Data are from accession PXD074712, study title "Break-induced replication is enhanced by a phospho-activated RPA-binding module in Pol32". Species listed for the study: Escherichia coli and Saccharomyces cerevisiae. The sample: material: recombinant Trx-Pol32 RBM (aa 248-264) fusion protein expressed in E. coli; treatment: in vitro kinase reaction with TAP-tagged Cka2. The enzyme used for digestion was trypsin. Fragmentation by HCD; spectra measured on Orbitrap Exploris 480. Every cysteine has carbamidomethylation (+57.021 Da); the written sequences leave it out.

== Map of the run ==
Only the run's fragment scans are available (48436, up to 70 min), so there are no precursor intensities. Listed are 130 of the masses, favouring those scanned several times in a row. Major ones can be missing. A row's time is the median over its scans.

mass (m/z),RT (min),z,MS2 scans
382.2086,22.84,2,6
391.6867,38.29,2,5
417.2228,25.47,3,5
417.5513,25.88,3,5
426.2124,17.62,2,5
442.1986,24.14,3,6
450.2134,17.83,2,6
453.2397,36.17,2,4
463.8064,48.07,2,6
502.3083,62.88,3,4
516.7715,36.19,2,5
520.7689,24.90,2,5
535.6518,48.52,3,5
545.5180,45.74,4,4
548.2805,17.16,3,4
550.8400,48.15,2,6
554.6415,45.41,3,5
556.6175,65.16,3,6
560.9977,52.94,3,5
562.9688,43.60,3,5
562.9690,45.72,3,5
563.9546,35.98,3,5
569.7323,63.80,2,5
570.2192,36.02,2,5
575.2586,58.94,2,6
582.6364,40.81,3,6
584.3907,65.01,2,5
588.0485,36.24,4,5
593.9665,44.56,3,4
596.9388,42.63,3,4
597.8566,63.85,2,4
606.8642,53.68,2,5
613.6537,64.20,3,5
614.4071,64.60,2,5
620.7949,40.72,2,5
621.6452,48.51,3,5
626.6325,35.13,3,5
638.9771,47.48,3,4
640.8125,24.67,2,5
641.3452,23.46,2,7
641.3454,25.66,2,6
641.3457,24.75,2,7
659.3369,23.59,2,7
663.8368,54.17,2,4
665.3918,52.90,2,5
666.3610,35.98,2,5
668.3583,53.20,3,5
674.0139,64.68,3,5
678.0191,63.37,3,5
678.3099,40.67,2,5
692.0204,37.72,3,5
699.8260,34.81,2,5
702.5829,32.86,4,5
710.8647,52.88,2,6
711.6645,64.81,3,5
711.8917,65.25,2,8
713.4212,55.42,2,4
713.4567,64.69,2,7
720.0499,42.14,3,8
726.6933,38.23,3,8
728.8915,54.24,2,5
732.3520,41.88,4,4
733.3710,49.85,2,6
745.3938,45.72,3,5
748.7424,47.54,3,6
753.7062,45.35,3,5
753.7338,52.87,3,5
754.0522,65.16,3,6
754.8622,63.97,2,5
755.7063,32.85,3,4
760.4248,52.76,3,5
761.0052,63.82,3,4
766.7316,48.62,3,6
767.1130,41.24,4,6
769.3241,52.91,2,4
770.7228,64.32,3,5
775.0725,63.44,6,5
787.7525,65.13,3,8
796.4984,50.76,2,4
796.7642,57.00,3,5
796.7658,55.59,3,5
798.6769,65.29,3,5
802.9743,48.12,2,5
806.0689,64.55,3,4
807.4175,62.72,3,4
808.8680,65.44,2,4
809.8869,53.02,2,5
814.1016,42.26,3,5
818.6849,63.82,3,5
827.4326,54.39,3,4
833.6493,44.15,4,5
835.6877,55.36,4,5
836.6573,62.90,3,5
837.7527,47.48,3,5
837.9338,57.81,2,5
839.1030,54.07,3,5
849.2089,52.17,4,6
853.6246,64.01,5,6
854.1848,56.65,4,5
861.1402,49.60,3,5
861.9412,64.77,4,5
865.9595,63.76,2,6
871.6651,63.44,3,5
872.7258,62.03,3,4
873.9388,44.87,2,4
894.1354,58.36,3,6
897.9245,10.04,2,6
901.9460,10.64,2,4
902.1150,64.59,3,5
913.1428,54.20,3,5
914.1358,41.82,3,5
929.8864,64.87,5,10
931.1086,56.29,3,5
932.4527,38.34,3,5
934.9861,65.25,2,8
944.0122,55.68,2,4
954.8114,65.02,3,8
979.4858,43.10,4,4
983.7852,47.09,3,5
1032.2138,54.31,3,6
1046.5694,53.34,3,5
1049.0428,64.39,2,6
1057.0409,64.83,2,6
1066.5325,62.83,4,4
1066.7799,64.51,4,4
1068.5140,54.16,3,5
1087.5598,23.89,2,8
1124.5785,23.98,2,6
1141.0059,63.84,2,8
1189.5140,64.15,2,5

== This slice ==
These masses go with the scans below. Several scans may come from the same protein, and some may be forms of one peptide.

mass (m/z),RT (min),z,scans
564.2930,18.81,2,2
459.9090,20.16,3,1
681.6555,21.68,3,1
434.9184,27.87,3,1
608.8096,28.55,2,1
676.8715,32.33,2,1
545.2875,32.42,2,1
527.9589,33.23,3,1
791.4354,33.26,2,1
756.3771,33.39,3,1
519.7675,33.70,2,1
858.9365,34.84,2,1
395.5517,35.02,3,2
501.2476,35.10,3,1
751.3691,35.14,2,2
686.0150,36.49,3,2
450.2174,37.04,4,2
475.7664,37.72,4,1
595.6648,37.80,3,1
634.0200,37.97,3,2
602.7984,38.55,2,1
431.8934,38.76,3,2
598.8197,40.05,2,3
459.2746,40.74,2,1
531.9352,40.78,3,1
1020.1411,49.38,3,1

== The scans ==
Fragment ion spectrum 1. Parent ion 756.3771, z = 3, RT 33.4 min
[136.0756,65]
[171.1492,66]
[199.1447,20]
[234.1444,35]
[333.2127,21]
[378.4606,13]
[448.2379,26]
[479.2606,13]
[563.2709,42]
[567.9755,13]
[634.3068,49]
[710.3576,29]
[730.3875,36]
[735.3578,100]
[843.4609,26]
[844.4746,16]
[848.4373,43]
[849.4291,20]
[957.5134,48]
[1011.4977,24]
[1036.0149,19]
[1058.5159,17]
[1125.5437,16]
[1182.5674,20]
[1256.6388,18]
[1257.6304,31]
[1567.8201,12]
Peak identities: 234.1444 y2 | 333.2127 y3 | 448.2379 y4 | 563.2709 y5 | 634.3068 y6 | 735.3578 y7 | 848.4373 y8 | 1011.4977 y9 | 1125.5437 y10 | 1182.5674 y11 | 199.1447 b2 | 730.3875 b6 | 843.4609 b7 | 957.5134 b8 | 479.2606 b8^2 | 1256.6388 b11 | 710.3576 b12^2 | 171.1492 a2 | 136.0756 imm(Y)
Assignment: VVYRPDINQGNYLTAN(deam)DVSK
Certainty: 90%
Also possible: -
Protein: Outer membrane protein assembly factor BamE (bamE, P0A937)

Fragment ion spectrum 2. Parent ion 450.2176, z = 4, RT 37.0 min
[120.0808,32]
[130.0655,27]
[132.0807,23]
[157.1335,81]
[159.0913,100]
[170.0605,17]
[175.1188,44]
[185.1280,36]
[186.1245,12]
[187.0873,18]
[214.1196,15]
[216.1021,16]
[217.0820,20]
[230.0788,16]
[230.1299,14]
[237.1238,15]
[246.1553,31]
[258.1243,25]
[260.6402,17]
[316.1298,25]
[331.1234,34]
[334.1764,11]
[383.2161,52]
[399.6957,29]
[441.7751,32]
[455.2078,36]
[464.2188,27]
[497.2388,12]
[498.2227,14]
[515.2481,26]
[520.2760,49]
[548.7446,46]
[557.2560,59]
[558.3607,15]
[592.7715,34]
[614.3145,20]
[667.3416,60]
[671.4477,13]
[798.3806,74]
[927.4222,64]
Peak identities: 175.1188 y1 | 246.1553 y2 | 383.2161 y3 | 520.2760 y4 | 260.6402 y4^2 | 667.3416 y5 | 334.1764 y5^2 | 798.3806 y6 | 399.6957 y6^2 | 927.4222 y7 | 464.2188 y7^2 | 557.2560 y8^2 | 592.7715 y9^2 | 185.1280 b2 | 515.2481 b5 | 614.3145 b6 | 455.2078 y7-H2O^2 | 548.7446 y8-NH3^2 | 497.2388 b5-H2O | 498.2227 b5-NH3 | 157.1335 a2 | 186.1245 internal-NV-CO | 214.1196 internal-NV | 217.0820 internal-TD | 230.0788 internal-DN | 230.1299 internal-AW-CO | 258.1243 internal-AW | 316.1298 internal-WE | 331.1234 internal-TDN | 120.0808 imm(F) | 159.0913 imm(W)
Assignment: ALTDNVAWEMFHHAR
Certainty: 99%
Also possible: -
Protein: Ribosomal RNA large subunit methyltransferase G (rlmG, Q8XAK8)

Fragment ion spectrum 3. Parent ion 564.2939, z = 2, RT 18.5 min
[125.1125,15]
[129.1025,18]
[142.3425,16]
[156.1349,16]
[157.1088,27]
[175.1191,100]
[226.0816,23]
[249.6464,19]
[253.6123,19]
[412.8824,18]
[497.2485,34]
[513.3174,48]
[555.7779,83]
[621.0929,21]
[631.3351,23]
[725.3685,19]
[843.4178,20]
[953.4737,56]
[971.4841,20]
Peak identities: 175.1191 y1 | 631.3351 y5 | 843.4178 y7 | 971.4841 y8 | 497.2485 b4 | 725.3685 b6 | 953.4737 b8 | 157.1088 y1-H2O | 555.7779 prec-NH3^2
Assignment: RQPDEVLDR
Certainty: 99%
Also possible: -
Protein: Isochorismate synthase EntC (entC, P0AEJ3)

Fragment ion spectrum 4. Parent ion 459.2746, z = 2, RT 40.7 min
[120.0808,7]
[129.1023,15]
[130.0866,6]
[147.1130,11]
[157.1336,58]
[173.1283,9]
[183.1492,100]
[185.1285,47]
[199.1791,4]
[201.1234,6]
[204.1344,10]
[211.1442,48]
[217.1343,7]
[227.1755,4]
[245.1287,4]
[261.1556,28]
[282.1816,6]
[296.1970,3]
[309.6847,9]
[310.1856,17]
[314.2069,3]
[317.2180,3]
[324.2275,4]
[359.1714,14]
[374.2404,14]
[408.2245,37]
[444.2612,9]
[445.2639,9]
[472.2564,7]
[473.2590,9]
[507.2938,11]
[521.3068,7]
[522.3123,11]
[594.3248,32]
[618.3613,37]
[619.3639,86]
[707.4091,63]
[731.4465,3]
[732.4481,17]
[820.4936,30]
Peak identities: 147.1130 y1 | 204.1344 y2 | 261.1556 y3 | 408.2245 y4 | 507.2938 y5 | 594.3248 y6 | 707.4091 y7 | 820.4936 y8 | 211.1442 b2 | 324.2275 b3 | 129.1023 y1-H2O | 130.0866 y1-NH3 | 183.1492 a2 | 173.1283 internal-LS-CO | 199.1791 internal-LL-CO | 201.1234 internal-LS | 227.1755 internal-LL | 296.1970 internal-LLS-H2O | 314.2069 internal-LLS | 120.0808 imm(F)
Assignment: PLLSVFGGK
Certainty: 99%
Also possible: -
Protein: Aerobic glycerol-3-phosphate dehydrogenase (glpD, P13035)

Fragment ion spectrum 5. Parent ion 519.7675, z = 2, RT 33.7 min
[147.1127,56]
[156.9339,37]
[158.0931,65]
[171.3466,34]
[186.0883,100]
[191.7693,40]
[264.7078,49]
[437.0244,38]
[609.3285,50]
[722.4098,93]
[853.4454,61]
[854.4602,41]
Peak identities: 147.1127 y1 | 609.3285 y5 | 722.4098 y6 | 853.4454 y7 | 186.0883 b2 | 158.0931 a2
Assignment: NAMLYDALK
Certainty: 99%
Also possible: -
Protein: Fumarase E (fumE, P11663)

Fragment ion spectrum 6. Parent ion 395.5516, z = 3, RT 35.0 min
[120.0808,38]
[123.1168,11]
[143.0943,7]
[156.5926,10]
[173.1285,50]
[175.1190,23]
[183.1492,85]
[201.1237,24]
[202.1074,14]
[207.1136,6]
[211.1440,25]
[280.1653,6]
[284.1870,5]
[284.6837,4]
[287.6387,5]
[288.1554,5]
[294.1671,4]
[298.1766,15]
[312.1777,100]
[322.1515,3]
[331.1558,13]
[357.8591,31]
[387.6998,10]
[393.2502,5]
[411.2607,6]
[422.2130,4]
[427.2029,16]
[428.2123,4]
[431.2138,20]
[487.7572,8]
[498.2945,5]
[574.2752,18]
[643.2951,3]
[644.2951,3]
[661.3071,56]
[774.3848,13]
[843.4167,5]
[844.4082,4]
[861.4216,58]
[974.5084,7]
Peak identities: 175.1190 y1 | 312.1777 y2 | 156.5926 y2^2 | 427.2029 y3 | 574.2752 y4 | 287.6387 y4^2 | 661.3071 y5 | 331.1558 y5^2 | 774.3848 y6 | 387.6998 y6^2 | 861.4216 y7 | 431.2138 y7^2 | 974.5084 y8 | 487.7572 y8^2 | 357.8591 y9^3 | 211.1440 b2 | 411.2607 b4 | 294.1671 y2-H2O | 643.2951 y5-H2O | 322.1515 y5-H2O^2 | 843.4167 y7-H2O | 422.2130 y7-H2O^2 | 393.2502 b4-H2O | 183.1492 a2 | 173.1285 internal-IS-CO | 201.1237 internal-IS | 280.1653 internal-PIS-H2O | 288.1554 internal-SLS | 298.1766 internal-PIS | 498.2945 internal-PISLS | 120.0808 imm(F)
Assignment: LPISLSFDHR
Certainty: 99%
Also possible: -
Protein: Dihydrolipoyllysine-residue acetyltransferase component of pyruvate dehydrogenase complex (aceF, P06959)

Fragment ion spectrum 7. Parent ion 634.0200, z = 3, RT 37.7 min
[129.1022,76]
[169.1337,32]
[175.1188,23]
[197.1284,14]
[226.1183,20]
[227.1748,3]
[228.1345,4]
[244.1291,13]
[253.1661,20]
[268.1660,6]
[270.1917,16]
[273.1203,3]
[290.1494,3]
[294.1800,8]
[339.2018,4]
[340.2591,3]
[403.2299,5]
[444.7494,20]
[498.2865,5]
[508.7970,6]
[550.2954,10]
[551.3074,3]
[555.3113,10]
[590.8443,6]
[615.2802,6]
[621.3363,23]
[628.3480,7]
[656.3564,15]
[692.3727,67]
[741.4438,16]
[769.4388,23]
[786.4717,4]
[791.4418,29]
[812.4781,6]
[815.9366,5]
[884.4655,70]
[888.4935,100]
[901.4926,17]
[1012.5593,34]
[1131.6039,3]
Peak identities: 175.1188 y1 | 290.1494 y2 | 403.2299 y3 | 550.2954 y4 | 621.3363 y5 | 692.3727 y6 | 791.4418 y7 | 888.4935 y8 | 444.7494 y8^2 | 508.7970 y9^2 | 1131.6039 y10 | 815.9366 y15^2 | 270.1917 b2 | 498.2865 b4 | 656.3564 b6 | 769.4388 b7 | 884.4655 b8 | 1012.5593 b9 | 555.3113 b10^2 | 273.1203 y2-NH3 | 253.1661 b2-NH3 | 741.4438 a7 | 628.3480 prec-NH3^3 | 169.1337 internal-PV-CO | 197.1284 internal-PV | 244.1291 internal-DK | 268.1660 internal-PVA | 339.2018 internal-PVAA | 615.2802 internal-PMTGLD
Assignment: LRPMTGLDKPVAAFLDR
Certainty: 99%
Also possible: -
Protein: RNase adapter protein RapZ (rapZ, P0A896)

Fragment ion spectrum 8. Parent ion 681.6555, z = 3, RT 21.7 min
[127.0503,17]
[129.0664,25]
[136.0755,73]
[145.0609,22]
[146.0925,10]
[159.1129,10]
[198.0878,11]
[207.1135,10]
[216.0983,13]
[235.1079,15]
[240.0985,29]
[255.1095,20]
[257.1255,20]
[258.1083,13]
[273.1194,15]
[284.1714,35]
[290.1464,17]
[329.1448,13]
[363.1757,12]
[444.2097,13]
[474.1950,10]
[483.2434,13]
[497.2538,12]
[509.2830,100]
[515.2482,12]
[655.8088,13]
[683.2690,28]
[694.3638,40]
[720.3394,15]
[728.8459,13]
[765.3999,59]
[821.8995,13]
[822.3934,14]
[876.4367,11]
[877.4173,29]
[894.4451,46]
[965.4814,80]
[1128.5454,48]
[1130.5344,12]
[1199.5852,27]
Peak identities: 284.1714 y2 | 509.2830 y4 | 694.3638 y6 | 765.3999 y7 | 894.4451 y8 | 965.4814 y9 | 483.2434 y9^2 | 1128.5454 y10 | 1199.5852 y11 | 728.8459 y13^2 | 821.8995 y15^2 | 145.0609 b2 | 273.1194 b3 | 876.4367 y8-H2O | 877.4173 y8-NH3 | 655.8088 y12-NH3^2 | 127.0503 b2-H2O | 255.1095 b3-H2O | 129.0664 internal-AG | 198.0878 internal-SQ-H2O | 207.1135 internal-AY-CO | 216.0983 internal-SQ | 235.1079 internal-AY | 240.0985 internal-EQ-H2O | 257.1255 internal-QQ | 258.1083 internal-EQ | 329.1448 internal-EQA | 363.1757 internal-PQH | 444.2097 internal-QSVE | 136.0755 imm(Y)
Assignment: GSQQSVEQAYAEAGQPQHK
Certainty: 99%
Also possible: -
Protein: UDP-N-acetylglucosamine--N-acetylmuramyl-(pentapeptide) pyrophosphoryl-undecaprenol N-acetylglucosamine transferase (murG, Q8X9Y8)

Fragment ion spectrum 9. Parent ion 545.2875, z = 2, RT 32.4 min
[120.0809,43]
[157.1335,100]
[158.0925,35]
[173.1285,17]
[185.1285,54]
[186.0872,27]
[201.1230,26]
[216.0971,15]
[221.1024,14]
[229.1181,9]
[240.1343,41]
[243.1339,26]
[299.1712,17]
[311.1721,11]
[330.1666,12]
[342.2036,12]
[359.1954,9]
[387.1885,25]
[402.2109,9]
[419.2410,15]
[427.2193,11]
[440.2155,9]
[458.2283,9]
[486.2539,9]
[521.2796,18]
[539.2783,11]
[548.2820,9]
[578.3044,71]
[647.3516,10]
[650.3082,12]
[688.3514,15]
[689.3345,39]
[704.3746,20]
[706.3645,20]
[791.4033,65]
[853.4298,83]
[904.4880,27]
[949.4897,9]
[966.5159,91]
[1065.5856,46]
Peak identities: 419.2410 y3 | 548.2820 y4 | 647.3516 y5 | 704.3746 y6 | 791.4033 y7 | 904.4880 y8 | 186.0872 b2 | 299.1712 b3 | 402.2109 y3-NH3 | 158.0925 a2 | 120.0809 imm(F)
Assignment: NALSGVEPFR
Certainty: 99%
Also possible: -
Protein: Ribosomal RNA large subunit methyltransferase G (rlmG, Q8XAK8)

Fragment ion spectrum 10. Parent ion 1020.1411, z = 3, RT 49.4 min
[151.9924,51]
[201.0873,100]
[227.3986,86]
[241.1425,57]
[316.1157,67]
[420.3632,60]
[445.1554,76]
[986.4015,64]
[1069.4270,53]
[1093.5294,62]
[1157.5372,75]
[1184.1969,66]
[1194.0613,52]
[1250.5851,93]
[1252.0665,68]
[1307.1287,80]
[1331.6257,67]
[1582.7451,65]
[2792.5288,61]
Peak identities: 1582.7451 y13 | 1250.5851 y22^2 | 1307.1287 y23^2 | 316.1157 b3 | 445.1554 b4
Assignment: EDAELDAETASMLVDHGNQQIFNPQER selected as M+1
Certainty: 60%
Also possible: -
Protein: UPF0053 protein YegH (yegH, Q8X7L8), if the peptide is right

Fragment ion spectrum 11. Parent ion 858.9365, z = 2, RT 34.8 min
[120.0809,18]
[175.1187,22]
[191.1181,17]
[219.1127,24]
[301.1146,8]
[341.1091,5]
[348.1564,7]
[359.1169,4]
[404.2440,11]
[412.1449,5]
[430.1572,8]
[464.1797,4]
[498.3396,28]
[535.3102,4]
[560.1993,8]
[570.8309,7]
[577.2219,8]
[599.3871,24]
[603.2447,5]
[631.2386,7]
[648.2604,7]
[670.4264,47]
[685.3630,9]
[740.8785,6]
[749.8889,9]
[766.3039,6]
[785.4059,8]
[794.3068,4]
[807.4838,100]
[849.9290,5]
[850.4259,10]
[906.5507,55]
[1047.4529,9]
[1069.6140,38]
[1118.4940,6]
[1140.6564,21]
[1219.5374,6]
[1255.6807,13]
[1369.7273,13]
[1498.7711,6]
Peak identities: 175.1187 y1 | 498.3396 y4 | 599.3871 y5 | 670.4264 y6 | 807.4838 y7 | 404.2440 y7^2 | 906.5507 y8 | 1069.6140 y9 | 535.3102 y9^2 | 1140.6564 y10 | 570.8309 y10^2 | 1255.6807 y11 | 1369.7273 y12 | 685.3630 y12^2 | 1498.7711 y13 | 749.8889 y13^2 | 785.4059 y14^2 | 219.1127 b2 | 348.1564 b3 | 577.2219 b5 | 648.2604 b6 | 1047.4529 b9 | 1118.4940 b10 | 1219.5374 b11 | 740.8785 y13-H2O^2 | 560.1993 b5-NH3 | 631.2386 b6-NH3 | 794.3068 b7-NH3 | 191.1181 a2 | 849.9290 prec-H2O^2 | 850.4259 prec-NH3^2 | 301.1146 internal-NDA | 341.1091 internal-END-H2O | 359.1169 internal-END | 430.1572 internal-AEND | 464.1797 internal-NDAY | 120.0809 imm(F)
Assignment: FAENDAYVHATPLIR
Certainty: 99%
Also possible: -
Protein: Dihydrolipoyllysine-residue acetyltransferase component of pyruvate dehydrogenase complex (aceF, P06959)

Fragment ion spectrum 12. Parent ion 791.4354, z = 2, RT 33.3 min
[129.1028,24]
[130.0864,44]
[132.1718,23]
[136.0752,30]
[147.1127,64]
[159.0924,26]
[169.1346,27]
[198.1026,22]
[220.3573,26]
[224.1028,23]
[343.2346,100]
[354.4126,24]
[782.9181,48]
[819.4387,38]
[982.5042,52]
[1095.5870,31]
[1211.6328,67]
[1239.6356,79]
Peak identities: 147.1127 y1 | 343.2346 y3 | 819.4387 b7 | 982.5042 b8 | 1095.5870 b9 | 1239.6356 b11 | 129.1028 y1-H2O | 130.0864 y1-NH3 | 782.9181 prec-NH3^2 | 136.0752 imm(Y)
Assignment: RLESGYLYLGSPVK
Certainty: 90%
Also possible: -
Protein: Protein YrdA (yrdA, P0A9W9)

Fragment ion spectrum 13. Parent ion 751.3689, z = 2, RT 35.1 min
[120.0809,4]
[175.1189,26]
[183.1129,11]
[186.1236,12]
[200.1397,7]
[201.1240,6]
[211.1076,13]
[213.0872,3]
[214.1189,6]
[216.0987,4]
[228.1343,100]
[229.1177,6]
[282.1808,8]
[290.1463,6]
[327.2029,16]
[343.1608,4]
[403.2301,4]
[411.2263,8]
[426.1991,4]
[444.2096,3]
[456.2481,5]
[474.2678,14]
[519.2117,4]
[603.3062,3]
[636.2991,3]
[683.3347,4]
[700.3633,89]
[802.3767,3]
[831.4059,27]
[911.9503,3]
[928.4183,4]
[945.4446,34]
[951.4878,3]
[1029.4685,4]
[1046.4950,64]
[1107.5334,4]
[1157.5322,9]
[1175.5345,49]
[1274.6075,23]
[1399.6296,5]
Peak identities: 175.1189 y1 | 290.1463 y2 | 403.2301 y3 | 474.2678 y4 | 603.3062 y5 | 700.3633 y6 | 831.4059 y7 | 945.4446 y8 | 1046.4950 y9 | 1175.5345 y10 | 1274.6075 y11 | 228.1343 b2 | 327.2029 b3 | 456.2481 b4 | 802.3767 b7 | 683.3347 y6-NH3 | 928.4183 y8-NH3 | 1029.4685 y9-NH3 | 1157.5322 y10-H2O | 211.1076 b2-NH3 | 200.1397 a2 | 186.1236 internal-NV-CO | 201.1240 internal-VE-CO | 214.1189 internal-NV | 216.0987 internal-TN | 229.1177 internal-VE | 343.1608 internal-NVE | 411.2263 internal-PEAL | 444.2096 internal-NVET
Assignment: LNVETNMPEALDR
Certainty: 99%
Also possible: -
Protein: Ribosomal RNA large subunit methyltransferase G (rlmG, Q8XAK8)

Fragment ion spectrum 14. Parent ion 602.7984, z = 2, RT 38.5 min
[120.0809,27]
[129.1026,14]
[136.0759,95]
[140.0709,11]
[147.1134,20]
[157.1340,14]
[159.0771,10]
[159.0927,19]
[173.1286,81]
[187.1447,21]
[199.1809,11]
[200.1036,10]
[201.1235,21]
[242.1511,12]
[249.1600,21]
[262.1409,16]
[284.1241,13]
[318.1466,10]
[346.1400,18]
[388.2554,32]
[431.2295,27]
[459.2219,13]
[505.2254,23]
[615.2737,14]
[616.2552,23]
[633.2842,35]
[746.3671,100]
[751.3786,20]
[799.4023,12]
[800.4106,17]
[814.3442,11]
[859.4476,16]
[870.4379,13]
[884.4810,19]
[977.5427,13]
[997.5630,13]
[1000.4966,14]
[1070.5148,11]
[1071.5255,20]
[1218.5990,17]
Peak identities: 147.1134 y1 | 262.1409 y2 | 505.2254 y4 | 633.2842 y5 | 746.3671 y6 | 859.4476 y7 | 346.1400 b3 | 459.2219 b4 | 129.1026 y1-H2O | 615.2737 y5-H2O | 616.2552 y5-NH3 | 318.1466 a3 | 431.2295 a4 | 242.1511 internal-LQ | 136.0759 imm(Y)
Assignment: (pyro)-QAYILQNEDK
Certainty: 99%
Also possible: -
Protein: Aerobic glycerol-3-phosphate dehydrogenase (glpD, P13035)

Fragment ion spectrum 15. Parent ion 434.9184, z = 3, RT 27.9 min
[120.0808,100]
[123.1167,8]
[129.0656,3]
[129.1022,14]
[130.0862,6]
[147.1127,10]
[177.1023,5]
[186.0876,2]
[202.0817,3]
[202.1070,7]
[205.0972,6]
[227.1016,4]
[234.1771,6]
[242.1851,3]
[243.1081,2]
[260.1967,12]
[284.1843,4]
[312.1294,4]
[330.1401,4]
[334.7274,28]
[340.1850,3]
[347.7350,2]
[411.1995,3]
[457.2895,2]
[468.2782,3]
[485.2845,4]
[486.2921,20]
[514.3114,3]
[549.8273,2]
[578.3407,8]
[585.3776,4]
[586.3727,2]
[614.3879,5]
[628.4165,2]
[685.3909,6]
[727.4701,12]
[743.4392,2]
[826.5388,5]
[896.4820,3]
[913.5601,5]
Peak identities: 147.1127 y1 | 260.1967 y2 | 486.2921 y4 | 614.3879 y5 | 727.4701 y6 | 826.5388 y7 | 457.2895 y8^2 | 514.3114 y9^2 | 549.8273 y10^2 | 578.3407 y11^2 | 205.0972 b2 | 129.1022 y1-H2O | 130.0862 y1-NH3 | 242.1851 y2-H2O | 468.2782 y4-H2O | 177.1023 a2 | 129.0656 internal-GA | 186.0876 internal-AN | 202.0817 internal-NS | 227.1016 internal-PE | 243.1081 internal-GAN | 330.1401 internal-GANS | 340.1850 internal-PEI | 120.0808 imm(F)
Assignment: FGANSVLKPEIK
Certainty: 99%
Also possible: -
Protein: Aerobic glycerol-3-phosphate dehydrogenase (glpD, P13035)

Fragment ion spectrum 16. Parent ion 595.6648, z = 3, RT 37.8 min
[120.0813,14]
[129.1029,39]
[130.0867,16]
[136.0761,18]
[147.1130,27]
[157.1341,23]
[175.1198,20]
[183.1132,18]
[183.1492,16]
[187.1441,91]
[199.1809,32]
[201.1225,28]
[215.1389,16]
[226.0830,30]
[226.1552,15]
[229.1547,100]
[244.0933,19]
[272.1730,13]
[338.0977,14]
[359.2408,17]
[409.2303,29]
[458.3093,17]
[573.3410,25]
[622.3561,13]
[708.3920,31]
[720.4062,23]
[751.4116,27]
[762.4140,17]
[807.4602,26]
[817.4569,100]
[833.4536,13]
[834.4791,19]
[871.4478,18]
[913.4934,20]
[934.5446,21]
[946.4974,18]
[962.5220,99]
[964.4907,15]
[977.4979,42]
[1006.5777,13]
Peak identities: 147.1130 y1 | 187.1441 y3^2 | 708.3920 y6 | 807.4602 y7 | 622.3561 b6 | 129.1029 y1-H2O | 130.0867 y1-NH3 | 183.1492 a2 | 136.0761 imm(Y)
Assignment: IPKPGEEVQVGDYLLK
Certainty: 90%
Also possible: -
Protein: UPF0053 protein YegH (yegH, Q8X7L8)
Probable second peptide in the scan: ENEPFDVALR, 2+, precursor 595.30. Ions: 175.1198 y1 | 244.0933 b2 | 359.2408 y3 | 458.3093 y4 | 720.4062 y6 | 817.4569 y7 | 946.4974 y8

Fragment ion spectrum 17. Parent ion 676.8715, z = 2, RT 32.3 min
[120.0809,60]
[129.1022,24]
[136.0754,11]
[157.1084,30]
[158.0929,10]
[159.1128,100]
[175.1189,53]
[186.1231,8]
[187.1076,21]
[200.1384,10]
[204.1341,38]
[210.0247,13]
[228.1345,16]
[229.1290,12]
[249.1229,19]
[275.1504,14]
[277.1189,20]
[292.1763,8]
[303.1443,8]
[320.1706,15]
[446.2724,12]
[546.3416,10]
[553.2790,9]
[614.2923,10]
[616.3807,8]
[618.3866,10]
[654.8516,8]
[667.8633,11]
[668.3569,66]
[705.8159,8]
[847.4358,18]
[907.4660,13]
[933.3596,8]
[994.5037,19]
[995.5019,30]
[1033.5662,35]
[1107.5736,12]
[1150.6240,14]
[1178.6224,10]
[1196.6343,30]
Peak identities: 175.1189 y1 | 446.2724 y4 | 1033.5662 y9 | 1196.6343 y10 | 320.1706 b2 | 907.4660 b7 | 994.5037 b8 | 1107.5736 b9 | 1178.6224 b10 | 157.1084 y1-H2O | 158.0929 y1-NH3 | 229.1290 y2-NH3 | 303.1443 b2-NH3 | 292.1763 a2 | 1150.6240 a10 | 667.8633 prec-H2O^2 | 668.3569 prec-NH3^2 | 120.0809 imm(F) | 136.0754 imm(Y)
Assignment: RYPFLTESLAR
Certainty: 99%
Also possible: -
Protein: Aerobic glycerol-3-phosphate dehydrogenase (glpD, P13035)

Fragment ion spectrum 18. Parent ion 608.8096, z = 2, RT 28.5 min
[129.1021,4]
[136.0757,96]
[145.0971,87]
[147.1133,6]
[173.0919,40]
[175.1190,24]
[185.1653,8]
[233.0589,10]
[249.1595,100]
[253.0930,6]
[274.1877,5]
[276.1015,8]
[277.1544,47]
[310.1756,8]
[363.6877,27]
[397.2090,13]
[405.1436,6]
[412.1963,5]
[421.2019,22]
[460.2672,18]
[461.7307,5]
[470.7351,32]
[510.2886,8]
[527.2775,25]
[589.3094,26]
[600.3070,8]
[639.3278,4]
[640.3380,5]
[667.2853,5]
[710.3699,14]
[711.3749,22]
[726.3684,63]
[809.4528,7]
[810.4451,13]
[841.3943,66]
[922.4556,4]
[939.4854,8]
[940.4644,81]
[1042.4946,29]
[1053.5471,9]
Peak identities: 175.1190 y1 | 274.1877 y2 | 460.2672 y3 | 589.3094 y4 | 726.3684 y5 | 363.6877 y5^2 | 841.3943 y6 | 421.2019 y6^2 | 940.4644 y7 | 470.7351 y7^2 | 1053.5471 y8 | 527.2775 y8^2 | 277.1544 b2 | 1042.4946 b8 | 412.1963 y6-H2O^2 | 922.4556 y7-H2O | 461.7307 y7-H2O^2 | 249.1595 a2 | 253.0930 internal-DH | 136.0757 imm(Y)
Assignment: YLVDHEWVR
Certainty: 99%
Also possible: -
Protein: Aerobic glycerol-3-phosphate dehydrogenase (glpD, P13035)

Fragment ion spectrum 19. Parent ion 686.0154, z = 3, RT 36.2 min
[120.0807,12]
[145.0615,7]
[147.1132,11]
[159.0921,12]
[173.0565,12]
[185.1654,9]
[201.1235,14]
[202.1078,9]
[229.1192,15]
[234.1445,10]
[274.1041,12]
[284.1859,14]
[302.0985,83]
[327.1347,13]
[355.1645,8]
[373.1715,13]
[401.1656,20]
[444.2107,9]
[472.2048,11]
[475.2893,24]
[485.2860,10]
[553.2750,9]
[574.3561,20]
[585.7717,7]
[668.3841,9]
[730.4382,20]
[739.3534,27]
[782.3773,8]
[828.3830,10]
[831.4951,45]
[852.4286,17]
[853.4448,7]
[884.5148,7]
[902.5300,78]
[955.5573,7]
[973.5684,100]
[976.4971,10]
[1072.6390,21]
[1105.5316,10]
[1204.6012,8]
Peak identities: 147.1132 y1 | 976.4971 y9 | 1105.5316 y10 | 1204.6012 y11 | 553.2750 b5 | 739.3534 b6 | 852.4286 b7 | 159.0921 imm(W)
Assignment: REN(-nh3)GLWIVEAEDIDTGKK
Certainty: 35%
Also possible: -
Protein: Aerobic glycerol-3-phosphate dehydrogenase (glpD, P13035), if the peptide is right

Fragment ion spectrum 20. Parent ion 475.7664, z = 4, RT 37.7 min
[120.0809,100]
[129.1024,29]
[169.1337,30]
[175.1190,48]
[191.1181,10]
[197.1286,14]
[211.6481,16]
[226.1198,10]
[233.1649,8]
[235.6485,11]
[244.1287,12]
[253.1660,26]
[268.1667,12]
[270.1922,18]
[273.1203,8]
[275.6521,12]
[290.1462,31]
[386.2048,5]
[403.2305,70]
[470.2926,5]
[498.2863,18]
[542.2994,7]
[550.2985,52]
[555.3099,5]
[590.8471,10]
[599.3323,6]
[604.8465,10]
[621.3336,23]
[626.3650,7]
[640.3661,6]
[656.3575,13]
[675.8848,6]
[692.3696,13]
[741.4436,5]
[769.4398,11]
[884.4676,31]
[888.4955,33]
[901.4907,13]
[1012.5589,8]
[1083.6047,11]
Same neutral mass as scan 7, in a different charge state and at about the same time. Recurring here: scan 7's b10^2, y1, y2, y3, y4, y5, y6 and y8.
Peak identities: 175.1190 y1 | 290.1462 y2 | 403.2305 y3 | 550.2985 y4 | 275.6521 y4^2 | 621.3336 y5 | 692.3696 y6 | 888.4955 y8 | 270.1922 b2 | 498.2863 b4 | 599.3323 b5 | 656.3575 b6 | 769.4398 b7 | 884.4676 b8 | 1012.5589 b9 | 555.3099 b10^2 | 604.8465 b11^2 | 640.3661 b12^2 | 675.8848 b13^2 | 273.1203 y2-NH3 | 386.2048 y3-NH3 | 253.1660 b2-NH3 | 470.2926 a4 | 741.4436 a7 | 169.1337 internal-PV-CO | 197.1286 internal-PV | 244.1287 internal-DK | 268.1667 internal-PVA | 120.0809 imm(F)
Assignment: LRPMTGLDKPVAAFLDR
Certainty: 99%
Also possible: -
Protein: RNase adapter protein RapZ (rapZ, P0A896)

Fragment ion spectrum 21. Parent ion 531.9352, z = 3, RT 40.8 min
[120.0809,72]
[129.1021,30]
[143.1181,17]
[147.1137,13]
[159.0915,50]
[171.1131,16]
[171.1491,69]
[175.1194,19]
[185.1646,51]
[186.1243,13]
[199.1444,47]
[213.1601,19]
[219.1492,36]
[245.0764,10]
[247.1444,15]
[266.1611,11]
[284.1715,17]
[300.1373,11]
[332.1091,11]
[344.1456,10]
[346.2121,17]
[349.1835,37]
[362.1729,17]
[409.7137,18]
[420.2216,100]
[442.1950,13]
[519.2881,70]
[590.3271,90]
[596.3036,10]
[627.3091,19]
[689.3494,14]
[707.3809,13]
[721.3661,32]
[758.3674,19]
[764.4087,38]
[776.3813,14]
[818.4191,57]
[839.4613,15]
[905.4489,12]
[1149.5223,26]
Peak identities: 175.1194 y1 | 349.1835 y3 | 420.2216 y4 | 519.2881 y5 | 590.3271 y6 | 721.3661 y7 | 818.4191 y8 | 409.7137 y8^2 | 905.4489 y9 | 1149.5223 y11 | 199.1444 b2 | 346.2121 b3 | 689.3494 b6 | 776.3813 b7 | 758.3674 b7-H2O | 171.1491 a2 | 143.1181 internal-AV-CO | 171.1131 internal-AV | 219.1492 internal-VF-CO | 245.0764 internal-DE | 247.1444 internal-VF | 300.1373 internal-PMA | 332.1091 internal-DES | 344.1456 internal-VDE | 362.1729 internal-FVD | 120.0809 imm(F)
Assignment: VVFVDESPMAVASSR
Certainty: 99%
Also possible: -
Protein: Ribosomal RNA large subunit methyltransferase G (rlmG, Q8XAK8)

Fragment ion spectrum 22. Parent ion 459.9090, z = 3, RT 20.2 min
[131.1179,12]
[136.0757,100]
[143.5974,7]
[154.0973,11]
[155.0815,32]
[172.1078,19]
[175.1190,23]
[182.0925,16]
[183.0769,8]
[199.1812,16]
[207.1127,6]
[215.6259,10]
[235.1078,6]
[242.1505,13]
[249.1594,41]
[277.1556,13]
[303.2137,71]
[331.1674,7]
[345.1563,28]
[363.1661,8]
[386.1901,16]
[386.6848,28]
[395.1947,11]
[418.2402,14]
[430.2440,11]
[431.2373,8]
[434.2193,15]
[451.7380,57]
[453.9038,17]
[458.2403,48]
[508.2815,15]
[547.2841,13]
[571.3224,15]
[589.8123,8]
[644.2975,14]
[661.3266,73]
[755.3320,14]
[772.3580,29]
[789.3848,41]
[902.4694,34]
Peak identities: 175.1190 y1 | 303.2137 y2 | 418.2402 y3 | 547.2841 y4 | 661.3266 y5 | 331.1674 y5^2 | 789.3848 y6 | 395.1947 y6^2 | 902.4694 y7 | 451.7380 y7^2 | 508.2815 y8^2 | 589.8123 y9^2 | 363.1661 b3 | 143.5974 y2-NH3^2 | 644.2975 y5-NH3 | 772.3580 y6-NH3 | 386.1901 y6-H2O^2 | 386.6848 y6-NH3^2 | 182.0925 b2-H2O | 183.0769 b2-NH3 | 345.1563 b3-H2O | 458.2403 b4-H2O | 571.3224 b5-H2O | 172.1078 a2 | 453.9038 prec-H2O^3 | 207.1127 internal-AY-CO | 235.1078 internal-AY | 242.1505 internal-LQ | 249.1594 internal-YI-CO | 277.1556 internal-YI | 136.0757 imm(Y)
Assignment: QAYILQNEDKR
Certainty: 99%
Also possible: -
Protein: Aerobic glycerol-3-phosphate dehydrogenase (glpD, P13035)

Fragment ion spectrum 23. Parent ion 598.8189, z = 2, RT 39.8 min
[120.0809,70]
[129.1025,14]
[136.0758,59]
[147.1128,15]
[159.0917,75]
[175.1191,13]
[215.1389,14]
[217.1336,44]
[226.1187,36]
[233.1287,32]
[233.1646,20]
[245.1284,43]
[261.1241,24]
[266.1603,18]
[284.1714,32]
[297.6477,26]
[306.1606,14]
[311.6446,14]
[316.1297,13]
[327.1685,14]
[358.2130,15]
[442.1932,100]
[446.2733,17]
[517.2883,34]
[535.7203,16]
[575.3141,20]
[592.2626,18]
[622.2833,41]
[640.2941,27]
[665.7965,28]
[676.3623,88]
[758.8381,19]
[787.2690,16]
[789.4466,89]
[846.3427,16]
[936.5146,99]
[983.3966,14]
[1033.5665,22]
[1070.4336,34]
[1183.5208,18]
Against scan 17, this peptide measures about 156.11 Da lighter. Recurring here: scan 17's y1, y4 and y9.
Peak identities: 175.1191 y1 | 446.2733 y4 | 575.3141 y5 | 676.3623 y6 | 789.4466 y7 | 936.5146 y8 | 1033.5665 y9 | 517.2883 y9^2 | 261.1241 b2 | 233.1287 a2 | 215.1389 internal-LT | 217.1336 internal-PF-CO | 245.1284 internal-PF | 358.2130 internal-PFL | 120.0809 imm(F) | 136.0758 imm(Y)
Assignment: YPFLTESLAR
Certainty: 99%
Also possible: -
Protein: Aerobic glycerol-3-phosphate dehydrogenase (glpD, P13035)

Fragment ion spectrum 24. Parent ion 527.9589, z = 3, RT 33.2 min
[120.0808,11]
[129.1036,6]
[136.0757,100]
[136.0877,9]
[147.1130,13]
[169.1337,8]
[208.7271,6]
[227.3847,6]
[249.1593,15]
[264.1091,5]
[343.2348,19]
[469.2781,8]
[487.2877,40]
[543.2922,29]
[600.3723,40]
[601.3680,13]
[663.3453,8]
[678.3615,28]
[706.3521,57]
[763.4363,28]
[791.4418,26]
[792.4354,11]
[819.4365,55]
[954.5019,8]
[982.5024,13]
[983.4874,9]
The same neutral mass as scan 12, in a different charge state and at about the same time. The peaks in common include scan 12's b7, b8, y1 and y3.
Peak identities: 147.1130 y1 | 343.2348 y3 | 487.2877 y5 | 600.3723 y6 | 763.4363 y7 | 543.2922 b5 | 706.3521 b6 | 819.4365 b7 | 982.5024 b8 | 129.1036 y1-H2O | 469.2781 y5-H2O | 678.3615 a6 | 954.5019 a8 | 791.4418 prec^2 | 136.0757 imm(Y)
Assignment: RLESGYLYLGSPVK
Certainty: 99%
Also possible: -
Protein: Protein YrdA (yrdA, P0A9W9)

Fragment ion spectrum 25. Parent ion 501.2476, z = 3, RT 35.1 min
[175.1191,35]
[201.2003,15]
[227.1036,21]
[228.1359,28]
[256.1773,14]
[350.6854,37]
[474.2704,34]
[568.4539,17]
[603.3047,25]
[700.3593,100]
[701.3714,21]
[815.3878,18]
The same neutral mass as scan 13, in a different charge state and at about the same time. Shared peaks include scan 13's b2, y1, y4, y5 and y6.
Peak identities: 175.1191 y1 | 474.2704 y4 | 603.3047 y5 | 700.3593 y6 | 350.6854 y6^2 | 228.1359 b2 | 227.1036 internal-PE
Assignment: LNVETNMPEALDR
Certainty: 90%
Also possible: -
Protein: Ribosomal RNA large subunit methyltransferase G (rlmG, Q8XAK8)

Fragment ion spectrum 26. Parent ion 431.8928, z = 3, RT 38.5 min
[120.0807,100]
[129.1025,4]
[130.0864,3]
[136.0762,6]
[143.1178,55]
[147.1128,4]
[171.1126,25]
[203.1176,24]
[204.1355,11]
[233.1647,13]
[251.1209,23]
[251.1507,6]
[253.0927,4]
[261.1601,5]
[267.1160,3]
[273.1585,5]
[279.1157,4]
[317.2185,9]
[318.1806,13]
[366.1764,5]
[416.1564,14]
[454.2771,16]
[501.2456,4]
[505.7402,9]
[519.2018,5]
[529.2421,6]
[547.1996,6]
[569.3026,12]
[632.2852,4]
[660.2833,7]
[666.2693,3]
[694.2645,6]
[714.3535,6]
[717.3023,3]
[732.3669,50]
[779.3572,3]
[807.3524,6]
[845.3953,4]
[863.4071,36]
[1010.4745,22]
Peak identities: 147.1128 y1 | 204.1355 y2 | 317.2185 y3 | 454.2771 y4 | 569.3026 y5 | 732.3669 y6 | 863.4071 y7 | 1010.4745 y8 | 505.7402 y8^2 | 171.1126 b2 | 129.1025 y1-H2O | 130.0864 y1-NH3 | 714.3535 y6-H2O | 845.3953 y7-H2O | 143.1178 a2 | 233.1647 internal-LF-CO | 251.1209 internal-FM-CO | 251.1507 internal-HL | 253.0927 internal-DH | 261.1601 internal-LF | 279.1157 internal-FM | 318.1806 internal-GLF | 366.1764 internal-DHL | 416.1564 internal-YDH | 529.2421 internal-YDHL | 547.1996 internal-MYDH | 120.0807 imm(F) | 136.0762 imm(Y)
Assignment: IGLFMYDHLGK
Certainty: 99%
Also possible: -
Protein: Aerobic glycerol-3-phosphate dehydrogenase (glpD, P13035)

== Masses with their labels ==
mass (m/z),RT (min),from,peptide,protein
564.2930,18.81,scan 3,RQPDEVLDR,entC
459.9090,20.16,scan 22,QAYILQNEDKR,glpD
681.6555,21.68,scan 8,GSQQSVEQAYAEAGQPQHK,murG
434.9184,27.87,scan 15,FGANSVLKPEIK,glpD
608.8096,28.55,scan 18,YLVDHEWVR,glpD
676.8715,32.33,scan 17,RYPFLTESLAR,glpD
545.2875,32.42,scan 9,NALSGVEPFR,rlmG
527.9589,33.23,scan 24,RLESGYLYLGSPVK,yrdA
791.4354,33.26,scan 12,RLESGYLYLGSPVK,yrdA
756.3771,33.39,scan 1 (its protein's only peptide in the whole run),VVYRPDINQGNYLTAN(deam)DVSK,bamE (rests on one peptide)
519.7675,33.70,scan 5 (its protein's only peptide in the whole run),NAMLYDALK,fumE (rests on one peptide)
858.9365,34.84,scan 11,FAENDAYVHATPLIR,aceF
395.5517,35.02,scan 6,LPISLSFDHR,aceF
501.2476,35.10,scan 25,LNVETNMPEALDR,rlmG
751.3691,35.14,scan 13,LNVETNMPEALDR,rlmG
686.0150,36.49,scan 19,REN(-nh3)GLWIVEAEDIDTGKK (only a guess),"glpD, if the peptide is right"
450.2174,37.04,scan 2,ALTDNVAWEMFHHAR,rlmG
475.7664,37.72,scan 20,LRPMTGLDKPVAAFLDR,rapZ
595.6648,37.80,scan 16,IPKPGEEVQVGDYLLK,yegH
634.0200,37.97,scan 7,LRPMTGLDKPVAAFLDR,rapZ
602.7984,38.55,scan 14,(pyro)-QAYILQNEDK,glpD
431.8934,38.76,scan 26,IGLFMYDHLGK,glpD
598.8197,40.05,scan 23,YPFLTESLAR,glpD
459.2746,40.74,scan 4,PLLSVFGGK,glpD
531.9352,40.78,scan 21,VVFVDESPMAVASSR,rlmG
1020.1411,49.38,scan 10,EDAELDAETASMLVDHGNQQIFNPQER selected as M+1 (uncertain),"yegH, if the peptide is right"

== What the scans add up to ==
- Scans 2, 9, 13, 21 and 25: 4 peptides of Ribosomal RNA large subunit methyltransferase G (rlmG, Q8XAK8). These scans cover residues 255-282, 289-298 and 313-327 of its 378 residues.
- Scans 4, 14, 15, 17, 18, 22, 23 and 26: 8 peptides of Aerobic glycerol-3-phosphate dehydrogenase (glpD, P13035). These scans cover residues 103-113, 125-136, 244-254, 346-354, 405-415 and 453-461 of its 501 residues. Scan 19 may belong here too.
- Scans 6 and 11: 2 peptides of Dihydrolipoyllysine-residue acetyltransferase component of pyruvate dehydrogenase complex (aceF, P06959). These scans cover residues 320-334 and 595-604 of its 630 residues.